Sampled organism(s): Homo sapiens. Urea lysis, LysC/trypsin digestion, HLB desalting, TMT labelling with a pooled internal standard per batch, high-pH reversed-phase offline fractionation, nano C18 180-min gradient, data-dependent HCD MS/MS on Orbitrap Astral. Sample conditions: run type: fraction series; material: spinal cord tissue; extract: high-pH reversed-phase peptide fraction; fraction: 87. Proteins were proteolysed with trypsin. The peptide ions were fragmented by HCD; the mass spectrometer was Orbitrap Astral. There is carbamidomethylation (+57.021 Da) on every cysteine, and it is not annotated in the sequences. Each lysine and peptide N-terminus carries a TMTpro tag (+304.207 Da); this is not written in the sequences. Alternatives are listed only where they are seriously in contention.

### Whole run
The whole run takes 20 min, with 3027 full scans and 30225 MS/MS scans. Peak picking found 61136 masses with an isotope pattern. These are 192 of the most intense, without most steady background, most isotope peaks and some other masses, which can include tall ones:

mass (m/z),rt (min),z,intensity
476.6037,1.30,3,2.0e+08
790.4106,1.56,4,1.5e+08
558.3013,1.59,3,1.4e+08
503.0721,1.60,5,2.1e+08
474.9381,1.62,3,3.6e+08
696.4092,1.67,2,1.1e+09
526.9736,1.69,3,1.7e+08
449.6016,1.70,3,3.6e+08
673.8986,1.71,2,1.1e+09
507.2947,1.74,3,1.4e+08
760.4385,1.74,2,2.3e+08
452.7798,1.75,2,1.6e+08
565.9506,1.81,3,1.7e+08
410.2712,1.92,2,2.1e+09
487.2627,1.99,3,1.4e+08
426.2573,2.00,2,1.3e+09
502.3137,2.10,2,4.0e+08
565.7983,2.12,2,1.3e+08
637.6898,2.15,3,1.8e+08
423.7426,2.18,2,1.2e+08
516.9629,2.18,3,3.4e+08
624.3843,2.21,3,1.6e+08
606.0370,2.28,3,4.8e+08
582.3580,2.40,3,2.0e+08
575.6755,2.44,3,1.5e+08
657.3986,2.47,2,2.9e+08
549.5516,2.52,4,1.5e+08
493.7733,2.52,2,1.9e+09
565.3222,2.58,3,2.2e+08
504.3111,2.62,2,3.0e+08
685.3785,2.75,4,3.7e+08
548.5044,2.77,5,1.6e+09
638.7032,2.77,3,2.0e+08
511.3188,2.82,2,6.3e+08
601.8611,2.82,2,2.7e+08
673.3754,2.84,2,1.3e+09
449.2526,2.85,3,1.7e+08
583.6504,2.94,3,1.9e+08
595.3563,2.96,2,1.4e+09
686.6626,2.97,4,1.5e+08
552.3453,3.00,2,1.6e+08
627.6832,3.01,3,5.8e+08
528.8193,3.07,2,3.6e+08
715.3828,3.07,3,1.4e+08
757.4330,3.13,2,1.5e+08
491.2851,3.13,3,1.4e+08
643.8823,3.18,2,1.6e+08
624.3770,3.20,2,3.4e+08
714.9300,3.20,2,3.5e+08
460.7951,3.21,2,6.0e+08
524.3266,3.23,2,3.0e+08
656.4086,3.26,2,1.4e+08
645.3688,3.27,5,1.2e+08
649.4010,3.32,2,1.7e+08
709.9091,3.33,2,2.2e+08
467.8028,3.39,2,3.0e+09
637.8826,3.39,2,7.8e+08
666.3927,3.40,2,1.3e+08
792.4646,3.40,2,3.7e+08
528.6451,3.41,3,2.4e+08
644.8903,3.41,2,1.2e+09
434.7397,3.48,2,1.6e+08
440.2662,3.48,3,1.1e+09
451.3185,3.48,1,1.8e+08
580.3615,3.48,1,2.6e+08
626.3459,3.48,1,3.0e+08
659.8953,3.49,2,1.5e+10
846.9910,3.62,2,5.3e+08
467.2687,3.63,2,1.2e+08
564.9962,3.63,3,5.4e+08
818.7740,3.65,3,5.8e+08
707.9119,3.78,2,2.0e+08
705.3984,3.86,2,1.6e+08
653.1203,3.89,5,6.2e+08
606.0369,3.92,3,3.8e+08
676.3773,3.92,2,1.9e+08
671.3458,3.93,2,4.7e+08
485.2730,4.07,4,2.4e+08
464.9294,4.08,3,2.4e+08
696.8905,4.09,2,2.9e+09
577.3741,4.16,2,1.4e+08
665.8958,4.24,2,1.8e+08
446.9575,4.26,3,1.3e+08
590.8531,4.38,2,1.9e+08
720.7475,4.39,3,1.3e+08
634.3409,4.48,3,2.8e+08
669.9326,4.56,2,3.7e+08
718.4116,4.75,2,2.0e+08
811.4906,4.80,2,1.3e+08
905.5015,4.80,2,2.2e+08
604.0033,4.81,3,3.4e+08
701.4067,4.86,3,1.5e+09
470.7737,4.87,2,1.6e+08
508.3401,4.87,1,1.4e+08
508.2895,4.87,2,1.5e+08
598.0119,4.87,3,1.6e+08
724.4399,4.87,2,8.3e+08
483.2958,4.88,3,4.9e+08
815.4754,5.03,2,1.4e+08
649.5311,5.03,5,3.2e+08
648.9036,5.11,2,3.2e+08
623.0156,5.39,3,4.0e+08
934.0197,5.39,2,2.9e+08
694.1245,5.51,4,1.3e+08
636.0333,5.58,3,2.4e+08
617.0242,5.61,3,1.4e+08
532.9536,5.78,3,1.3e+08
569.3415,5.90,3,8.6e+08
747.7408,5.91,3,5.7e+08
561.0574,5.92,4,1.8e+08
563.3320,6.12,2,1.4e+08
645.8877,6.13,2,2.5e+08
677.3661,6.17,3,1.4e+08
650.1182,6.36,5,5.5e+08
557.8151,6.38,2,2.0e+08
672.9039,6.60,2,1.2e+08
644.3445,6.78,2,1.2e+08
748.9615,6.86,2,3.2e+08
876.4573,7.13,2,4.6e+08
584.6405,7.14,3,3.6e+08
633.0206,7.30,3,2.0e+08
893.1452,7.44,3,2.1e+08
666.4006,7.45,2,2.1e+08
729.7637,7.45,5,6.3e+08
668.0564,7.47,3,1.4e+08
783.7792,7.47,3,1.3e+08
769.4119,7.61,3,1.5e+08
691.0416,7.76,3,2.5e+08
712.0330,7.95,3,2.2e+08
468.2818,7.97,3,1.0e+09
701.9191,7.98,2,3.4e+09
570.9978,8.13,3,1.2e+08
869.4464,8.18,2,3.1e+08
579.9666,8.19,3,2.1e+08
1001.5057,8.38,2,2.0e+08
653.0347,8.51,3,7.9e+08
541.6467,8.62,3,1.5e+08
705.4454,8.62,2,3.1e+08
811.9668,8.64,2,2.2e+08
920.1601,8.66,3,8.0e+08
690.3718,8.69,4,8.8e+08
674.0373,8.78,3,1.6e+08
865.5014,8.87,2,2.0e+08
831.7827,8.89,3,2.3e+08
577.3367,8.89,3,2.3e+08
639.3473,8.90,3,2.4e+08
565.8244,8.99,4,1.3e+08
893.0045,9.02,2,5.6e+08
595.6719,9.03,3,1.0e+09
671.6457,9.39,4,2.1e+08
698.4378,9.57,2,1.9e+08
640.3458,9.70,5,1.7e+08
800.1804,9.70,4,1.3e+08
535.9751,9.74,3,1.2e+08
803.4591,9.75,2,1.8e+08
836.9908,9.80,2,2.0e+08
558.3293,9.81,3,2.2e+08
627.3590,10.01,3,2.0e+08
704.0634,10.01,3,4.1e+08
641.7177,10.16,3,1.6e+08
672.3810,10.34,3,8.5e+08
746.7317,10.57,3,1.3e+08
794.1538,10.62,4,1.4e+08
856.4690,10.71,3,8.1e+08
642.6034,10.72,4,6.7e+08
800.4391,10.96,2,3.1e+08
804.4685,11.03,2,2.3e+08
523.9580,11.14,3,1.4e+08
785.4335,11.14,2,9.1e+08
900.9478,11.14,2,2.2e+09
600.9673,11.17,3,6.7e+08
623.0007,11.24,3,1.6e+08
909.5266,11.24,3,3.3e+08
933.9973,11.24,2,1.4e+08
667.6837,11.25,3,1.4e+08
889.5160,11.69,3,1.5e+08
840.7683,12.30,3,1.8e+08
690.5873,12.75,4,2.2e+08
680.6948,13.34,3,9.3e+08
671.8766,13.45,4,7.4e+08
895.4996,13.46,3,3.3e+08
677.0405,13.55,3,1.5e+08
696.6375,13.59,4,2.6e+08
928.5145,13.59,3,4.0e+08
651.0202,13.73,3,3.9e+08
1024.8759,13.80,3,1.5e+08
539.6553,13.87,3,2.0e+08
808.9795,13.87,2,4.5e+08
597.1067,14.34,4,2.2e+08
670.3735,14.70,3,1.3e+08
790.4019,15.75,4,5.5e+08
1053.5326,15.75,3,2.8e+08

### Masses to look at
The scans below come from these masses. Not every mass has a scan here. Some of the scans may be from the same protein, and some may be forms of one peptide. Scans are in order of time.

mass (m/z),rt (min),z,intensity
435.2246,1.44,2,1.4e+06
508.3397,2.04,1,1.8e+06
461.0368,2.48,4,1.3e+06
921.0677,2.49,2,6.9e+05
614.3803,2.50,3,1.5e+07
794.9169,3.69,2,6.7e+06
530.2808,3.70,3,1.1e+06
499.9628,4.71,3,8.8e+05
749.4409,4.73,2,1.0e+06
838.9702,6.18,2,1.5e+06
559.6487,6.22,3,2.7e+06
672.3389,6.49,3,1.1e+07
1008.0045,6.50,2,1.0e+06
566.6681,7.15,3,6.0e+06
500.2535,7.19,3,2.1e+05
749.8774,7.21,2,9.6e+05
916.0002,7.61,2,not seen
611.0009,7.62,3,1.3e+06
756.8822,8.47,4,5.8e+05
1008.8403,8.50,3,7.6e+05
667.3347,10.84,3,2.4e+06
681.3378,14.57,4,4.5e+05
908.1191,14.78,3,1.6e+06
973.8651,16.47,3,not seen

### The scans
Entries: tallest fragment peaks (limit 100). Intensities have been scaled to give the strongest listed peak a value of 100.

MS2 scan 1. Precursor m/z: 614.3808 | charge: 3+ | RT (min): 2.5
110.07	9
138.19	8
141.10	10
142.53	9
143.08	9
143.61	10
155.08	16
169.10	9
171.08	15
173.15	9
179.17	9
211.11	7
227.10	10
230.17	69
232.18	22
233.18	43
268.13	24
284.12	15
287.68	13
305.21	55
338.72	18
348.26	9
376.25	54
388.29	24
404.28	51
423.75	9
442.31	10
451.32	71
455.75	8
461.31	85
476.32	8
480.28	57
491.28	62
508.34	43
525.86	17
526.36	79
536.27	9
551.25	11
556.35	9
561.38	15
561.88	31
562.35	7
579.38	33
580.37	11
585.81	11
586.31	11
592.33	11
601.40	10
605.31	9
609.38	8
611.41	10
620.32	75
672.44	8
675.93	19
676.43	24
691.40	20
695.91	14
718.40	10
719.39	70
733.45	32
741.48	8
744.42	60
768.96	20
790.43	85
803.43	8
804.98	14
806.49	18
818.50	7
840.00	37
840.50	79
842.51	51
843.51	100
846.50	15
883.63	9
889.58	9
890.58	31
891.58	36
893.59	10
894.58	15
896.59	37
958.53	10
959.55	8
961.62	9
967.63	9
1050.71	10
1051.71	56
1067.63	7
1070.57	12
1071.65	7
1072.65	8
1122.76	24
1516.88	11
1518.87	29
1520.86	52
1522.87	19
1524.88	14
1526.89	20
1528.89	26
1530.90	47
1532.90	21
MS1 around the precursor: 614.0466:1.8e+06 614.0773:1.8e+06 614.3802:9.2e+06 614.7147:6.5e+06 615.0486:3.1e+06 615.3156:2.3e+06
Peptide call: ADEVAPAKK
Conf.: secure
From: ATP-citrate synthase (ACLY, P53396)
Assignments: 305.21: tag ion | 348.26: a1 | 376.25: b1 | 442.31: y2++ | 451.32: y1 | 491.28: b2 | 526.36: y4++ | 561.88: y5++ | 592.33: a3 | 601.40: internal PAK | 611.41: y6++ | 620.32: b3 | 672.44: internal APAK | 675.93: y7++ | 691.40: a4 | 695.91: b8++ | 719.39: b4 | 733.45: y8++ | 790.43: b5 | 883.63: y2 | 1051.71: y4 | 1122.76: y5

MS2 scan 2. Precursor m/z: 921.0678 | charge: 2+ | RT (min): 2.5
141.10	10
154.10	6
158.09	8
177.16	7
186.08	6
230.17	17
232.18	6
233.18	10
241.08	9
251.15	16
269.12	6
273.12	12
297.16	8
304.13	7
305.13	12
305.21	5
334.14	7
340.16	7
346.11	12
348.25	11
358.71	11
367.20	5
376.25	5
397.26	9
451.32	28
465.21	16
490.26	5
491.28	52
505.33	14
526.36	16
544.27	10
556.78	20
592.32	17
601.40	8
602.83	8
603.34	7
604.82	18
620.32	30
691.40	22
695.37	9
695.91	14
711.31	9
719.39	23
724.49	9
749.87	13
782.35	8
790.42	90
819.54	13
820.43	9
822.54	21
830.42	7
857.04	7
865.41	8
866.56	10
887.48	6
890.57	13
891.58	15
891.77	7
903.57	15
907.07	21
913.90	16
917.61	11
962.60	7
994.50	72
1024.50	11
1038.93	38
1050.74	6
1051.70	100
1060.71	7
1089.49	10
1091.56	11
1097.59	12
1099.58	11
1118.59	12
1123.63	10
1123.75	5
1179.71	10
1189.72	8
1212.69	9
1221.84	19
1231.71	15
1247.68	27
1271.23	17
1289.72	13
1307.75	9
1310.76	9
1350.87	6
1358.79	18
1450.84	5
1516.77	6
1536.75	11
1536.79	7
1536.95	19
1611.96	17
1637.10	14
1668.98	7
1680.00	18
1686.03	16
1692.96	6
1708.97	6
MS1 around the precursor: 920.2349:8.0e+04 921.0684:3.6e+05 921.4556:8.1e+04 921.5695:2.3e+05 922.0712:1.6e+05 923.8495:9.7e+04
The same neutral mass as scan 1, in a different charge state and at about the same time. Recurring here: scan 1's b2, b3, b4, b5, b8++, y1, y4 and y4++.
Peptide call: ADEVAPAKK
Conf.: secure
From: ATP-citrate synthase (ACLY, P53396)
Assignments: 305.21: tag ion | 348.25: a1 | 376.25: b1 | 451.32: y1 | 491.28: b2 | 526.36: y4++ | 592.32: a3 | 601.40: internal PAK | 620.32: b3 | 691.40: a4 | 695.91: b8++ | 719.39: b4 | 790.42: b5 | 887.48: b6 | 1051.70: y4 | 1221.84: y6 | 1350.87: y7

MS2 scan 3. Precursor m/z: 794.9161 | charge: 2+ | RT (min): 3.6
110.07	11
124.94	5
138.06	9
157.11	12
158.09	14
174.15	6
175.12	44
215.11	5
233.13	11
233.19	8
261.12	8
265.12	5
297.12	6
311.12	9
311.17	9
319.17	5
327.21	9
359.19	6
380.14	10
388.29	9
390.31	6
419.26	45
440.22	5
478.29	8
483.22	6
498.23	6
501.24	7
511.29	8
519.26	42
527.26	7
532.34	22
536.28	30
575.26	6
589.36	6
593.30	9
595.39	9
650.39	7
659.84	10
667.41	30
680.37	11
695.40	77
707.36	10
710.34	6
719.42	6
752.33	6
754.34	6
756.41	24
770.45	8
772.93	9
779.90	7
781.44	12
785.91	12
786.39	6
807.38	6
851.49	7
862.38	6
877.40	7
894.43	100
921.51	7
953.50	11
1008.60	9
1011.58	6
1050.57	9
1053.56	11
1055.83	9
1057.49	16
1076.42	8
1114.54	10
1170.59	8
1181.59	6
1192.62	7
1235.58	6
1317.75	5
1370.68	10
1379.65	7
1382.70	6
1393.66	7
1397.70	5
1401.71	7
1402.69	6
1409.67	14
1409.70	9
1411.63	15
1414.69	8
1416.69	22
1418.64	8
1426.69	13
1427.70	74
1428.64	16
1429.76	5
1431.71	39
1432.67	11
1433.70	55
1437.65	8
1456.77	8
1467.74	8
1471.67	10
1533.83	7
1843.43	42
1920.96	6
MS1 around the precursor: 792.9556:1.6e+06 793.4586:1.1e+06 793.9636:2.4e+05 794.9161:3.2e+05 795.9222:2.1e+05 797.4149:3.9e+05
Peptide call: NLYPSSSPYTR
Conf.: secure
From: Protein SGT1 homolog (SUGT1, Q9Y2Z0)
Assignments: 158.09: y1-NH3 | 175.12: y1 | 419.26: b1 | 519.26: y4-NH3 | 532.34: b2 | 536.28: y4 | 667.41: a3 | 695.40: b3 | 710.34: y6 | 785.91: precursor-H2O++ | 877.40: y8-NH3 | 894.43: y8 | 1053.56: b7 | 1057.49: y9 | 1170.59: y10 | 1397.70: b10-NH3

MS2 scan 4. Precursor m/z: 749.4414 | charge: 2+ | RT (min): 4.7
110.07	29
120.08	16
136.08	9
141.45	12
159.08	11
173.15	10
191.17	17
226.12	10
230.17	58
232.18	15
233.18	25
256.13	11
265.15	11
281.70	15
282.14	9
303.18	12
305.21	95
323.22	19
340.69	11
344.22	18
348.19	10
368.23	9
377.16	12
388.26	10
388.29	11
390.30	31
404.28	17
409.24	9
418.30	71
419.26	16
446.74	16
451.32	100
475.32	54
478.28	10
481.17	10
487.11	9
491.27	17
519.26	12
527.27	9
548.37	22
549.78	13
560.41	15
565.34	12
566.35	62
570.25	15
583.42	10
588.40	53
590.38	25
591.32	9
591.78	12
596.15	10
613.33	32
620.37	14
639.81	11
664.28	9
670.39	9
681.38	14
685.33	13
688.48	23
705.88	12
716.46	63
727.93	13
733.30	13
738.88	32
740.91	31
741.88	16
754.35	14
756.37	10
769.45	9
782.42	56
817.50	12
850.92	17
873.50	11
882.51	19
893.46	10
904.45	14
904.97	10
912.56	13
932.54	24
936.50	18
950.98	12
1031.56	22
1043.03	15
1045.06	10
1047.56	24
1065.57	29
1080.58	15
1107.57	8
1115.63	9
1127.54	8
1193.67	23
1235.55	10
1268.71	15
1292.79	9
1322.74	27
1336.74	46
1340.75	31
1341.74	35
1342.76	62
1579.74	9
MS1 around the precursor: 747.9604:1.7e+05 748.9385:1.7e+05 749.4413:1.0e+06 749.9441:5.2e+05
Peptide call: LGIQTDDK
Conf.: secure
From: Glutathione reductase, mitochondrial (GSR, P00390)
Assignments: 305.21: tag ion | 390.30: a1 | 418.30: b1 | 446.74: y5-H2O++ | 451.32: y1 | 475.32: b2 | 560.41: a3 | 566.35: y2 | 588.40: b3 | 681.38: y3 | 716.46: b4 | 782.42: y4 | 817.50: b5 | 893.46: y5-NH3 | 932.54: b6 | 1047.56: b7 | 1080.58: y7

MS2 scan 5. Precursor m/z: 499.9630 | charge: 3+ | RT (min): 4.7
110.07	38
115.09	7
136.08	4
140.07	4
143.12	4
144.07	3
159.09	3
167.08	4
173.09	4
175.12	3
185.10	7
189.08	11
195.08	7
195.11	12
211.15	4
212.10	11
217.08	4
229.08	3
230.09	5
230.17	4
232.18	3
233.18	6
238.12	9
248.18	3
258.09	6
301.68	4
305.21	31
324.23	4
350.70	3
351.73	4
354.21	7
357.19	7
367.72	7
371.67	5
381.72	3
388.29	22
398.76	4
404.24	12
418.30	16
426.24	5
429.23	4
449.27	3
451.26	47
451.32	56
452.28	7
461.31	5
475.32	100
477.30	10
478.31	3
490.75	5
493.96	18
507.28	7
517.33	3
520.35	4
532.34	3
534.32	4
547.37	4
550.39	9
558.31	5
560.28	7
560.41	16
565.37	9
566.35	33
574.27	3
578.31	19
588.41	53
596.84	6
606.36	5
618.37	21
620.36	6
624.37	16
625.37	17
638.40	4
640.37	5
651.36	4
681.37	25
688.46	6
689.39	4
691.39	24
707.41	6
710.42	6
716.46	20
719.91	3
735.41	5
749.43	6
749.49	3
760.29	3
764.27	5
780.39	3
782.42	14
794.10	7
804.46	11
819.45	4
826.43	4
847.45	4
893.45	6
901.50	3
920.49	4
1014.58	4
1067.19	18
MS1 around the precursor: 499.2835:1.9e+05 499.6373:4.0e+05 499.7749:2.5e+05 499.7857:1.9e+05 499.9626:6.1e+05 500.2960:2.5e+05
The same neutral mass as scan 4, in a different charge state and at about the same time. Recurring here: that scan's b1, b2, b3, b4, y1, y2, y3 and y4.
Peptide call: LGIQTDDK
Conf.: secure
From: Glutathione reductase, mitochondrial (GSR, P00390)
Assignments: 305.21: tag ion | 418.30: b1 | 451.32: y1 | 475.32: b2 | 493.96: precursor-H2O+++ | 560.41: a3 | 566.35: y2 | 588.41: b3 | 681.37: y3 | 688.46: a4 | 716.46: b4 | 782.42: y4 | 893.45: y5-NH3

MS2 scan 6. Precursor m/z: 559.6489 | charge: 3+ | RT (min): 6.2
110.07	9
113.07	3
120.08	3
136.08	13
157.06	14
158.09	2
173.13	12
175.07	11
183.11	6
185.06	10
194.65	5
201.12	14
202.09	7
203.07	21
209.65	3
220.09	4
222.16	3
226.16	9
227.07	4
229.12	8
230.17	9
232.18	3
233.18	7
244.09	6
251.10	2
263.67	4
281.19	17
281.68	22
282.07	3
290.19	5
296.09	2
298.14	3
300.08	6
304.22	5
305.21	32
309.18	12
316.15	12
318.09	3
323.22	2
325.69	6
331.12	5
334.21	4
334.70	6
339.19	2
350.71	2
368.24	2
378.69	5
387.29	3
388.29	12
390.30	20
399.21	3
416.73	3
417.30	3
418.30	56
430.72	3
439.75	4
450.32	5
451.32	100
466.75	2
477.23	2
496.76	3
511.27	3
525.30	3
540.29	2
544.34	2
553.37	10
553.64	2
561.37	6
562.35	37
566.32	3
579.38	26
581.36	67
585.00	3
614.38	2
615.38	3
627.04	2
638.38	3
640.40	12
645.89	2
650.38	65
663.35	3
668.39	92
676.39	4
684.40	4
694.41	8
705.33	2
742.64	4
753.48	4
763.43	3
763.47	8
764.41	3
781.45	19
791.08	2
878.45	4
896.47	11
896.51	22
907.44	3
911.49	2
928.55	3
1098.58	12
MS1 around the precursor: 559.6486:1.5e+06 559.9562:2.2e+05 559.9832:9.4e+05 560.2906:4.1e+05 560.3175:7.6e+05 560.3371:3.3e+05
Peptide call: LYSLDSDQK
Conf.: secure
From: AP-3 complex subunit beta-2 (AP3B2, Q13367)
Assignments: 136.08: imm Y | 173.13: internal SL-CO | 175.07: internal DS-CO | 183.11: internal SL-H2O | 185.06: internal DS-H2O | 201.12: internal SL | 203.07: internal DS | 226.16: y1++ | 229.12: internal LD | 244.09: internal DQ | 251.10: internal YS | 281.68: y2-NH3++ | 290.19: y2++ | 298.14: internal SLD-H2O | 300.08: internal DSD-H2O | 305.21: tag ion | 316.15: internal SLD | 318.09: internal DSD | 331.12: internal SDQ | 339.19: y3-NH3++ | 390.30: a1 | 418.30: b1 | 451.32: y1 | 496.76: y6-NH3++ | 540.29: y7-NH3++ | 553.37: a2 | 553.64: precursor-H2O+++ | 561.37: y2-H2O | 562.35: y2-NH3 | 579.38: y2 | 581.36: b2 | 640.40: a3 | 650.38: b3-H2O | 668.39: b3 | 676.39: y3-H2O | 694.41: y3 | 763.43: y4-H2O | 763.47: b4-H2O | 764.41: y4-NH3 | 781.45: y4 | 878.45: y5-H2O | 896.47: y5 | 896.51: b5 | 1098.58: b7

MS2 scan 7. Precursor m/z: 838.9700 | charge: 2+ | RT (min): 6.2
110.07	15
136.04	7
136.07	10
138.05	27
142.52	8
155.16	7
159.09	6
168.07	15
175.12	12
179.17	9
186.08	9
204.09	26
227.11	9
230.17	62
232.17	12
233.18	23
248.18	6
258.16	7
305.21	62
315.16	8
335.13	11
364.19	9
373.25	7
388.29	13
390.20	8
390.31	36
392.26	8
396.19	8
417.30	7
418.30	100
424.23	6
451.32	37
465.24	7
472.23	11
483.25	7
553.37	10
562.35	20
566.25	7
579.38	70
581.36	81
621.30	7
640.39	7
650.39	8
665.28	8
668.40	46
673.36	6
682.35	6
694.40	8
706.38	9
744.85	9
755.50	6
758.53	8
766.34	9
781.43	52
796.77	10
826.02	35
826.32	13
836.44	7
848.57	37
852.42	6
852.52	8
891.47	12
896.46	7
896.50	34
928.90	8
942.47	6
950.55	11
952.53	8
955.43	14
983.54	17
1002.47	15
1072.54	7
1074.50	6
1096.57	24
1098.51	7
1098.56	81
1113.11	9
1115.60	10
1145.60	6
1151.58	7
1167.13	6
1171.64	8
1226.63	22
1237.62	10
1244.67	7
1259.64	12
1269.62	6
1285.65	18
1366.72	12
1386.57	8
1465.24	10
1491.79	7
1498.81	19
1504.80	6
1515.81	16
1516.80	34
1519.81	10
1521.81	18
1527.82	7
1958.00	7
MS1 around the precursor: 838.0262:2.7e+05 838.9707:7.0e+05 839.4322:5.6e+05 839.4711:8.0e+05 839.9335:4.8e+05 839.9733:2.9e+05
Same neutral mass as scan 6, in a different charge state and at about the same time. Shared peaks include that scan's b3, b5, b7, y1, y2, y3, y4 and y5.
Peptide call: LYSLDSDQK
Conf.: secure
From: AP-3 complex subunit beta-2 (AP3B2, Q13367)
Assignments: 136.07: imm Y | 305.21: tag ion | 364.19: internal YSL | 390.31: a1 | 418.30: b1 | 451.32: y1 | 553.37: a2 | 562.35: y2-NH3 | 579.38: y2 | 581.36: b2 | 640.39: a3 | 650.39: b3-H2O | 668.40: b3 | 694.40: y3 | 781.43: y4 | 896.46: y5 | 896.50: b5 | 983.54: b6 | 1096.57: y7 | 1098.56: b7 | 1226.63: b8 | 1259.64: y8

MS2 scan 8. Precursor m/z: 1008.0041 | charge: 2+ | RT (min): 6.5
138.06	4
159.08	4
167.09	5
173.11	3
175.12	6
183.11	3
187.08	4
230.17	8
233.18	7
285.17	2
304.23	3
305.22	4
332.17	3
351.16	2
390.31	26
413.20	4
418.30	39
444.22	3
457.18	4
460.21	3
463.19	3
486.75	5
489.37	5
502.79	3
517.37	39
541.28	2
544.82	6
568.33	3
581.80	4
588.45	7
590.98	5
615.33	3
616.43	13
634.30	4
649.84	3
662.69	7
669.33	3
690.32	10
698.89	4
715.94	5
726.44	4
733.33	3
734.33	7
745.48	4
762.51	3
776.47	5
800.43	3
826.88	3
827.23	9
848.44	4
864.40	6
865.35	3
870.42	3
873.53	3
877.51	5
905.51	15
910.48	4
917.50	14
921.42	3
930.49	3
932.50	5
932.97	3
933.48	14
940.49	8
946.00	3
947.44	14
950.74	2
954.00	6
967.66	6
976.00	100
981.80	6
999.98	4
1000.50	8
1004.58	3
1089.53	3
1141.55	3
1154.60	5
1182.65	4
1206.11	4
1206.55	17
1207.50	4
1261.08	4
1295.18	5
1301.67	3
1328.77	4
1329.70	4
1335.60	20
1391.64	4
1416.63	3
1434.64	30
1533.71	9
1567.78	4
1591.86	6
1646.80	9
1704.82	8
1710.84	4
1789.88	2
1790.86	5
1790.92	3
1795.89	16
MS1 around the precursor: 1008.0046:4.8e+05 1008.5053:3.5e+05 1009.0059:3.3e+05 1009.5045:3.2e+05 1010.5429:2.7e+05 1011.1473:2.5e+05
Peptide call: LVVECVM(ox)NNVTCTR
Conf.: secure
From: Fatty acid-binding protein 5 (FABP5, Q01469)
Assignments: 175.12: y1 | 305.22: tag ion | 390.31: a1 | 418.30: b1 | 489.37: a2 | 517.37: b2 | 588.45: a3 | 616.43: b3 | 733.33: y6-NH3 | 745.48: b4 | 864.40: y7 | 877.51: a5 | 905.51: b5 | 947.44: y8-CH4SO | 976.00: precursor-CH4SO++ | 1004.58: b6 | 1434.64: y12-CH4SO | 1533.71: y13-CH4SO

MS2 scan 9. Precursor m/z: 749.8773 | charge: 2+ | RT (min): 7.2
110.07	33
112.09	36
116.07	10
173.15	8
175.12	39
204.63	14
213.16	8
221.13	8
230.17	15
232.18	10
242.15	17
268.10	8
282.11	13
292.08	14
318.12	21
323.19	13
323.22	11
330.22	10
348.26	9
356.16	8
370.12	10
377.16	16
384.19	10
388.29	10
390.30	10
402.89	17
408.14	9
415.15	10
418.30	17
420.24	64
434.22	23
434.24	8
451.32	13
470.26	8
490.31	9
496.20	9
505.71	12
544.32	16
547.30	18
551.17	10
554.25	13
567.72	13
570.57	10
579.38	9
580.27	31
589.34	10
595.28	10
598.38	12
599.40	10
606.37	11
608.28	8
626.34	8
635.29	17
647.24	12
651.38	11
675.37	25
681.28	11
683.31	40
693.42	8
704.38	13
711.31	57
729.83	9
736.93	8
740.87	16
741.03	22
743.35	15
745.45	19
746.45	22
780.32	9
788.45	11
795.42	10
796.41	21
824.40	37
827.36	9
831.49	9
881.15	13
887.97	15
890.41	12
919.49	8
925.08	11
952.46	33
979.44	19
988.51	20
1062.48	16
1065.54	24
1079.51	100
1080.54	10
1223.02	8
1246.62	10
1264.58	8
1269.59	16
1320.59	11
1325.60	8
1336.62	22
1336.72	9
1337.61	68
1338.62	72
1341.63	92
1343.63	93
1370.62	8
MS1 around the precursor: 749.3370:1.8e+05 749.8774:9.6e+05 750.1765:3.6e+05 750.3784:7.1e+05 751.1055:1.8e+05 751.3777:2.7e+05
Peptide call: DCMLQIVCR
Conf.: secure
From: Pleckstrin homology domain-containing family B member 2 (PLEKHB2, Q96CS7)
Assignments: 112.09: imm R-NH3 | 175.12: y1 | 318.12: y2-NH3 | 420.24: b1 | 434.22: y3 | 547.30: y4 | 580.27: b2 | 675.37: y5 | 683.31: a3 | 711.31: b3 | 740.87: precursor-H2O++ | 788.45: y6 | 824.40: b4 | 919.49: y7 | 952.46: b5 | 1062.48: y8-NH3 | 1065.54: b6 | 1079.51: y8

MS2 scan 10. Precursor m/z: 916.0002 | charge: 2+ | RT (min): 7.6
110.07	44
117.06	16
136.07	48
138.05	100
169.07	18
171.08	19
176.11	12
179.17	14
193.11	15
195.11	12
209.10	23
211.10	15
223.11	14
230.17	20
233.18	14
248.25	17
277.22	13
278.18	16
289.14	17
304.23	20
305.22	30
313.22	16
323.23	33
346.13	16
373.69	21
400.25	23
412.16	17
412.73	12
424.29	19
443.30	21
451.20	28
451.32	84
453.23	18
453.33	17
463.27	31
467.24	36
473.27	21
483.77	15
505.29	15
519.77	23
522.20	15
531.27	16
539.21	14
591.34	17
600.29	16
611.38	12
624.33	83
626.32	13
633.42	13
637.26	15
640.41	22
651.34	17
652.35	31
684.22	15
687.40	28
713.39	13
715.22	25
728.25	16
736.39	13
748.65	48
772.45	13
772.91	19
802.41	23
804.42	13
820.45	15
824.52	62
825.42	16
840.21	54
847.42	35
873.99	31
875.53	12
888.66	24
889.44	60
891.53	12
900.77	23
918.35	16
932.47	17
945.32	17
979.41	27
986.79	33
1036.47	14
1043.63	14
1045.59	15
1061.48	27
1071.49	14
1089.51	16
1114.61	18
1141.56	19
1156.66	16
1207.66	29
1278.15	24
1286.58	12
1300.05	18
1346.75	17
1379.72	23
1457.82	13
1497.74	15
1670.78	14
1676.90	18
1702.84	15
Peptide call: FGDPVVQSDMK
Conf.: probable
From: Heat shock 70 kDa protein 1A (HSPA1A, P0DMV8)
Assignments: 424.29: a1 | 451.32: y1 | 624.33: b3 | 820.45: b5 | 1207.66: y8 | 1379.72: y10

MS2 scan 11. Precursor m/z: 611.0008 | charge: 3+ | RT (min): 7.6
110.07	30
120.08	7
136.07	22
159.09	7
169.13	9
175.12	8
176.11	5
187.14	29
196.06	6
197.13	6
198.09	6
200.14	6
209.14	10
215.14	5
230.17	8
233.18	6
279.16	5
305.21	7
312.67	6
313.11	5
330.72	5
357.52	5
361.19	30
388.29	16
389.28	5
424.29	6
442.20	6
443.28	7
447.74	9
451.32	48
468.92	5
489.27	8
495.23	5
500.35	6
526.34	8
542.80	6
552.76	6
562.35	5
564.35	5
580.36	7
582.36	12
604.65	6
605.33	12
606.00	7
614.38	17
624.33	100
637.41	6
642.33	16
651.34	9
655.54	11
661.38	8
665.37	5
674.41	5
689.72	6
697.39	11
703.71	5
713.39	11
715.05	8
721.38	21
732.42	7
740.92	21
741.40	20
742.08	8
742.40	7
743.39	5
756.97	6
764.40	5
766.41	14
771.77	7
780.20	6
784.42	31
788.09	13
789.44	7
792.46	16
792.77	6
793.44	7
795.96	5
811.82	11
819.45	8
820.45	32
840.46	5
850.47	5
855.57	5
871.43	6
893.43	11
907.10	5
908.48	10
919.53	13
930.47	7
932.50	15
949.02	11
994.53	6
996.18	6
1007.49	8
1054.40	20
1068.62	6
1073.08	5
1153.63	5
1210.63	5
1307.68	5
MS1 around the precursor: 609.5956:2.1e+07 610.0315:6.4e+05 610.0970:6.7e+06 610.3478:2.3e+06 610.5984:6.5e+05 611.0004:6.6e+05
The same neutral mass as scan 10, in a different charge state and at about the same time. The peaks in common include scan 10's b3, b5 and y1.
Peptide call: FGDPVVQSDMK
Conf.: secure
From: Heat shock 70 kDa protein 1A (HSPA1A, P0DMV8)
Assignments: 120.08: imm F | 305.21: tag ion | 424.29: a1 | 447.74: y5-H2O++ | 451.32: y1 | 564.35: y2-H2O | 582.36: y2 | 605.33: precursor-NH3+++ | 624.33: b3 | 697.39: y3 | 721.38: b4 | 766.41: y4-H2O | 784.42: y4 | 792.46: a5 | 820.45: b5 | 994.53: y6-NH3

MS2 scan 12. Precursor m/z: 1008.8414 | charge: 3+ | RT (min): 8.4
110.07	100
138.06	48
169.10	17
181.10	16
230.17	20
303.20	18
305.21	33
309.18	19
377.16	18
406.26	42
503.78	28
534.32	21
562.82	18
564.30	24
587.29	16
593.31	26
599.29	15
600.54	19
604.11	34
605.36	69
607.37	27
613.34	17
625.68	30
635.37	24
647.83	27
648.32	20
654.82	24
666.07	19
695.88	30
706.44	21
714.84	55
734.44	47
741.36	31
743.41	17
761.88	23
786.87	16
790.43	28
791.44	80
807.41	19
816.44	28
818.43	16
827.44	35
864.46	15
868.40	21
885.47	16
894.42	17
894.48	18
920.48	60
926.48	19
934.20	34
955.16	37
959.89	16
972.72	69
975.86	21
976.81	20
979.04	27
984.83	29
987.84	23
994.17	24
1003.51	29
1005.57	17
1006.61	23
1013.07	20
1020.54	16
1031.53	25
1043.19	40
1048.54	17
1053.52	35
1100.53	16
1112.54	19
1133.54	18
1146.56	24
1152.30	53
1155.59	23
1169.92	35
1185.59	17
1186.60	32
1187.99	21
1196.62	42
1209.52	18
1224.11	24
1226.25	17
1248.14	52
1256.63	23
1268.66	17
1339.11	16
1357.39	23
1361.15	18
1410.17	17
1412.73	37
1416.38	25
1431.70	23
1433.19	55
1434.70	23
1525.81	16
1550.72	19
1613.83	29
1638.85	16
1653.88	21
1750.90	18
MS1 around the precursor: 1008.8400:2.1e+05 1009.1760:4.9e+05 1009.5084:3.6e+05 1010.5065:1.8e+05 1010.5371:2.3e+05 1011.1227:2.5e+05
Peptide call: TQTVCNFTDGALVQHQEWD(-h2o)GK
Conf.: probable
From: Fatty acid-binding protein 5 (FABP5, Q01469) (or a close relative)
Assignments: 110.07: imm H | 305.21: tag ion | 406.26: b1 | 534.32: b2 | 593.31: y7++ | 605.36: y3 | 607.37: a3 | 635.37: b3 | 648.32: y8-H2O++ | 706.44: a4 | 734.44: b4 | 791.44: y4 | 818.43: y12-H2O++ | 827.44: y12++ | 894.48: b5 | 920.48: y5 | 926.48: y14-H2O++ | 1031.53: y6-NH3 | 1048.54: y6 | 1155.59: b7 | 1185.59: y7 | 1256.63: b8 | 1412.73: y9 | 1525.81: y10 | 1653.88: y12 | 1750.90: y13-H2O

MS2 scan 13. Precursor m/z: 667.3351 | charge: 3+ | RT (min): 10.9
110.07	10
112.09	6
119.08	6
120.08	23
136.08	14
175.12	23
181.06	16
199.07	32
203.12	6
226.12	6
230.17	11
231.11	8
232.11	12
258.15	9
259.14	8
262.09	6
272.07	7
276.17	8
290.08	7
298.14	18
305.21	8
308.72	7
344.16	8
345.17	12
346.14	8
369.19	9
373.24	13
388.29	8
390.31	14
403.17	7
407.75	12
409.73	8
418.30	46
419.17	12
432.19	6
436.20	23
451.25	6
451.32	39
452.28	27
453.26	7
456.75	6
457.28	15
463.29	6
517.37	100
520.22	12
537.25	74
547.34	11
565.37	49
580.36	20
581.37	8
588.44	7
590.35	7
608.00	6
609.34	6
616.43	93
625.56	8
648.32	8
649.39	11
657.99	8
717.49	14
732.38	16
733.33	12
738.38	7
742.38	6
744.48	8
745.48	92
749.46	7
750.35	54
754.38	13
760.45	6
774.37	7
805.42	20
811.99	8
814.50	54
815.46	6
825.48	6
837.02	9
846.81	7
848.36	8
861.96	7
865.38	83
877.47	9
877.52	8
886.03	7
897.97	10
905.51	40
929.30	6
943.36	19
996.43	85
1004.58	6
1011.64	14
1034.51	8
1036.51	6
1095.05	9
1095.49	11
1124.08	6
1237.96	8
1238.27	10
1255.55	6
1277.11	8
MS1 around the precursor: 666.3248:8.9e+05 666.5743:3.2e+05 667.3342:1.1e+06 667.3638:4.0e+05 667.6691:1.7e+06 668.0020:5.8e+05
Against scan 8, this peptide measures about 15.01 Da lighter. The peaks in common include that scan's b1, b2, b3, b4, b5, b6 and y1.
Peptide call: LVVECVMN(deam)NVTCTR
Conf.: secure
From: Fatty acid-binding protein 5 (FABP5, Q01469)
Assignments: 112.09: imm R-NH3 | 175.12: y1 | 258.15: y2-H2O | 259.14: y2-NH3 | 262.09: internal TC | 272.07: internal EC-H2O | 276.17: y2 | 290.08: internal EC | 305.21: tag ion | 346.14: internal VMN(deam) | 390.31: a1 | 418.30: b1 | 419.17: y3-NH3 | 436.20: y3 | 517.37: b2 | 520.22: y4-NH3 | 537.25: y4 | 588.44: a3 | 616.43: b3 | 717.49: a4 | 733.33: y6-NH3 | 745.48: b4 | 750.35: y6 | 848.36: y7-NH3 | 865.38: y7 | 877.52: a5 | 905.51: b5 | 996.43: y8 | 1004.58: b6 | 1095.49: y9

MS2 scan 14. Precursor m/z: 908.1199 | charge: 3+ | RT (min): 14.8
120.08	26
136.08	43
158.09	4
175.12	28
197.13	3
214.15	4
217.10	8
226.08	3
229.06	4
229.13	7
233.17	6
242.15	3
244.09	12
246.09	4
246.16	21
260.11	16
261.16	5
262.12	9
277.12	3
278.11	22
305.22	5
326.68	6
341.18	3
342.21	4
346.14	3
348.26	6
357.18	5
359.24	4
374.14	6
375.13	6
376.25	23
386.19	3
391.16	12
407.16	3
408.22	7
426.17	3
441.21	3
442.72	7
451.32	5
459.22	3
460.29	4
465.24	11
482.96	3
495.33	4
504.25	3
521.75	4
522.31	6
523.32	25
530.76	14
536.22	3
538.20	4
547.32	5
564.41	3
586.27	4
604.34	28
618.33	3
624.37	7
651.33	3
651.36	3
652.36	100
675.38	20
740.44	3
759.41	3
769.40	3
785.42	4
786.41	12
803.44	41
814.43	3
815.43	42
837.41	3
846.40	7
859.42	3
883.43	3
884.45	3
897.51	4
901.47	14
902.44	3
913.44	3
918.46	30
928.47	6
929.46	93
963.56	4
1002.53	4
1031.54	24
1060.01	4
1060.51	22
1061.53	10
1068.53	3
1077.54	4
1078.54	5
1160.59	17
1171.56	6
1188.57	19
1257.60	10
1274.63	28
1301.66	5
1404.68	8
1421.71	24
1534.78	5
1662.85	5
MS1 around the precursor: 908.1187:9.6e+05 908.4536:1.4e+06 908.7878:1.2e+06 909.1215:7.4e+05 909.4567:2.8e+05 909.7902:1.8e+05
Peptide call: AFEYNMQIFNELDQAGSTLAR
Conf.: secure
From: Heme oxygenase 2 (HMOX2, P30519)
Assignments: 120.08: imm F | 136.08: imm Y | 158.09: y1-NH3 | 175.12: y1 | 214.15: internal QI-CO | 226.08: internal NE-H2O | 229.13: y2-NH3 | 242.15: internal QI | 244.09: internal NE | 246.09: internal NM | 246.16: y2 | 260.11: internal MQ | 261.16: internal IF | 262.12: internal FN | 277.12: internal FE | 278.11: internal YN | 342.21: y3-NH3 | 348.26: a1 | 357.18: internal NEL | 359.24: y3 | 376.25: b1 | 391.16: internal FNE | 460.29: y4 | 495.33: a2 | 504.25: internal IFNE | 523.32: b2 | 547.32: y5 | 604.34: y6 | 624.37: a3 | 652.36: b3 | 675.38: y7 | 785.42: y8-H2O | 786.41: y8-NH3 | 803.44: y8 | 815.43: b4 | 901.47: a5 | 902.44: precursor-NH3+++ | 918.46: y9 | 929.46: b5 | 1031.54: y10 | 1060.51: b6 | 1160.59: y11 | 1188.57: b7 | 1257.60: y12-NH3 | 1274.63: y12 | 1301.66: b8 | 1404.68: y13-NH3 | 1421.71: y13 | 1534.78: y14 | 1662.85: y15

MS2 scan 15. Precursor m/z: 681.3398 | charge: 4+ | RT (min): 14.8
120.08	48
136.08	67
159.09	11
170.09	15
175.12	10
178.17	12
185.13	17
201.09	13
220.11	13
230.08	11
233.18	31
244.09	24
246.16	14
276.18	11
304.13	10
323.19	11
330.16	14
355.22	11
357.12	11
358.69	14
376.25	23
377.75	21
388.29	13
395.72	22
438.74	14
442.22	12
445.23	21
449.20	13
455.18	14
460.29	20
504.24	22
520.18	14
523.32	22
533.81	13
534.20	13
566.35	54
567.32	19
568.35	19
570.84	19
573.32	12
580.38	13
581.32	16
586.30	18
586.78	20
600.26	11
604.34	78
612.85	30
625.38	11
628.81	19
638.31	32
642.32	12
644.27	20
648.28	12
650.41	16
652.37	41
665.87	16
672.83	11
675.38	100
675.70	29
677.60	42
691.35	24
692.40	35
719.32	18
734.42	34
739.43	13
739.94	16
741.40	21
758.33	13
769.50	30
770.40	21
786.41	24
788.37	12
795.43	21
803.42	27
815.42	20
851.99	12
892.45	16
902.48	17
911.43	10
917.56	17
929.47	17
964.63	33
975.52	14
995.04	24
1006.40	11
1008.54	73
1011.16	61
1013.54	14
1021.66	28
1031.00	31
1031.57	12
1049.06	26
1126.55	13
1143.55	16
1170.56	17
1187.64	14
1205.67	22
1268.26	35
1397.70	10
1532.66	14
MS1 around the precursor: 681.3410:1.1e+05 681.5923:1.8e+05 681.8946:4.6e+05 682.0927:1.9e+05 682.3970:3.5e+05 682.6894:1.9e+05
Same neutral mass as scan 14, at another charge and at about the same time. Shared peaks include scan 14's b3, b4, b5, y2, y4, y6, y7 and y8.
Peptide call: AFEYNMQIFNELDQAGSTLAR
Conf.: secure
From: Heme oxygenase 2 (HMOX2, P30519)
Assignments: 120.08: imm F | 136.08: imm Y | 246.16: y2 | 376.25: b1 | 460.29: y4 | 504.24: internal IFNE | 523.32: b2 | 604.34: y6 | 628.81: y12-H2O++ | 652.37: b3 | 675.38: y7 | 786.41: y8-NH3 | 803.42: y8 | 815.42: b4 | 929.47: b5 | 1013.54: y10-H2O | 1143.55: y11-NH3 | 1170.56: b7-H2O

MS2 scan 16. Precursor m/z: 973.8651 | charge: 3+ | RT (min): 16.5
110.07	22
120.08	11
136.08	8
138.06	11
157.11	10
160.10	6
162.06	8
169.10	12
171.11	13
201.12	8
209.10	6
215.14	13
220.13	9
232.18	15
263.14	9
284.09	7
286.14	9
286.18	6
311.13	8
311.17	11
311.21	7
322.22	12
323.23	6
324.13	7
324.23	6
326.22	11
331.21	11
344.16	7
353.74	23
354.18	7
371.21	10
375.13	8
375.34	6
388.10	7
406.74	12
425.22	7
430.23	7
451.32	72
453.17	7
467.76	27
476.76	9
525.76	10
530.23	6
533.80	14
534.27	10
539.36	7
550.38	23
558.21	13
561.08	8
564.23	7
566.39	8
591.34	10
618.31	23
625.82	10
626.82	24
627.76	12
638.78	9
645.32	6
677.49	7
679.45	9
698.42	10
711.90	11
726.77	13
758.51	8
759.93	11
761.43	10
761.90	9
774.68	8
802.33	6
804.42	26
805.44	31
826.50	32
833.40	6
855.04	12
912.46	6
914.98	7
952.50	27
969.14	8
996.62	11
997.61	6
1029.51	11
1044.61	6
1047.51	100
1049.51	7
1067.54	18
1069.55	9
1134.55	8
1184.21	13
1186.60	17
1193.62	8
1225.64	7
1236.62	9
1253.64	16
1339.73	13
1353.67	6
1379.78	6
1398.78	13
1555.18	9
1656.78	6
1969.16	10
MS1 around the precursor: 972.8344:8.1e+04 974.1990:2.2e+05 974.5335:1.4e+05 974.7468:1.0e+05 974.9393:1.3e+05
Peptide call: DLGGGTFDVSILTIDDGIFEVK
Conf.: probable
From: Heat shock 70 kDa protein 1A (HSPA1A, P0DMV8) (or a close relative)
Assignments: 120.08: imm F | 286.14: internal DGI | 331.21: y3-H2O++ | 451.32: y1 | 550.38: y2 | 711.90: y10-H2O++ | 805.44: b6 | 826.50: y4 | 952.50: b7 | 996.62: y6 | 1049.51: b8-H2O | 1067.54: b8 | 1225.64: a10 | 1253.64: b10 | 1339.73: y9

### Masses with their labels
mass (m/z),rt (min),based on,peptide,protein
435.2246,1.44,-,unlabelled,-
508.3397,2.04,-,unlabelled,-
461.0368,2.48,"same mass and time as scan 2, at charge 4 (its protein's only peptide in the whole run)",ADEVAPAKK,ACLY (rests on one peptide)
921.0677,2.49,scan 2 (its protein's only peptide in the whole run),ADEVAPAKK,ACLY (rests on one peptide)
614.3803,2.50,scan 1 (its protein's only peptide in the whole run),ADEVAPAKK,ACLY (rests on one peptide)
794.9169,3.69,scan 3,NLYPSSSPYTR,SUGT1
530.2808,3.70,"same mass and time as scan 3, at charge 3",NLYPSSSPYTR,SUGT1
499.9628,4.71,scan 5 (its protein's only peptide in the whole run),LGIQTDDK,GSR (rests on one peptide)
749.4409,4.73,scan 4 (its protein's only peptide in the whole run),LGIQTDDK,GSR (rests on one peptide)
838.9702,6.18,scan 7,LYSLDSDQK,AP3B2
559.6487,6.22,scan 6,LYSLDSDQK,AP3B2
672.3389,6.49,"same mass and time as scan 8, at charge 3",LVVECVM(ox)NNVTCTR,FABP5
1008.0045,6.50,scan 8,LVVECVM(ox)NNVTCTR,FABP5
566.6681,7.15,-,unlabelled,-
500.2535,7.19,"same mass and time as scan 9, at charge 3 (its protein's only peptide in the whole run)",DCMLQIVCR,PLEKHB2 (rests on one peptide)
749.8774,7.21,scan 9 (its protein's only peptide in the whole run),DCMLQIVCR,PLEKHB2 (rests on one peptide)
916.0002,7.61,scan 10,FGDPVVQSDMK,HSPA1A
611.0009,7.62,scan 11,FGDPVVQSDMK,HSPA1A
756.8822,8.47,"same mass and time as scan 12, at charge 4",TQTVCNFTDGALVQHQEWD(-h2o)GK,FABP5 (or a close relative)
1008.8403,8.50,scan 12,TQTVCNFTDGALVQHQEWD(-h2o)GK,FABP5 (or a close relative)
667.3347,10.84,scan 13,LVVECVMN(deam)NVTCTR,FABP5
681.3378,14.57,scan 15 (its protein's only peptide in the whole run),AFEYNMQIFNELDQAGSTLAR,HMOX2 (rests on one peptide)
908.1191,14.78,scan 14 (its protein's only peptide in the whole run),AFEYNMQIFNELDQAGSTLAR,HMOX2 (rests on one peptide)
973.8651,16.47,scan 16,DLGGGTFDVSILTIDDGIFEVK,HSPA1A (or a close relative)

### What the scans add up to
- Scans 8, 12 and 13: 2 peptides of Fatty acid-binding protein 5 (FABP5, Q01469). These scans cover residues 83-103 and 116-129 of its 135 residues. 1 of the peptides could also come from a close relative.
- Scans 10, 11 and 16: 2 peptides of Heat shock 70 kDa protein 1A (HSPA1A, P0DMV8). These scans cover residues 78-88 and 199-220 of its 641 residues. 1 of the peptides could also come from a close relative.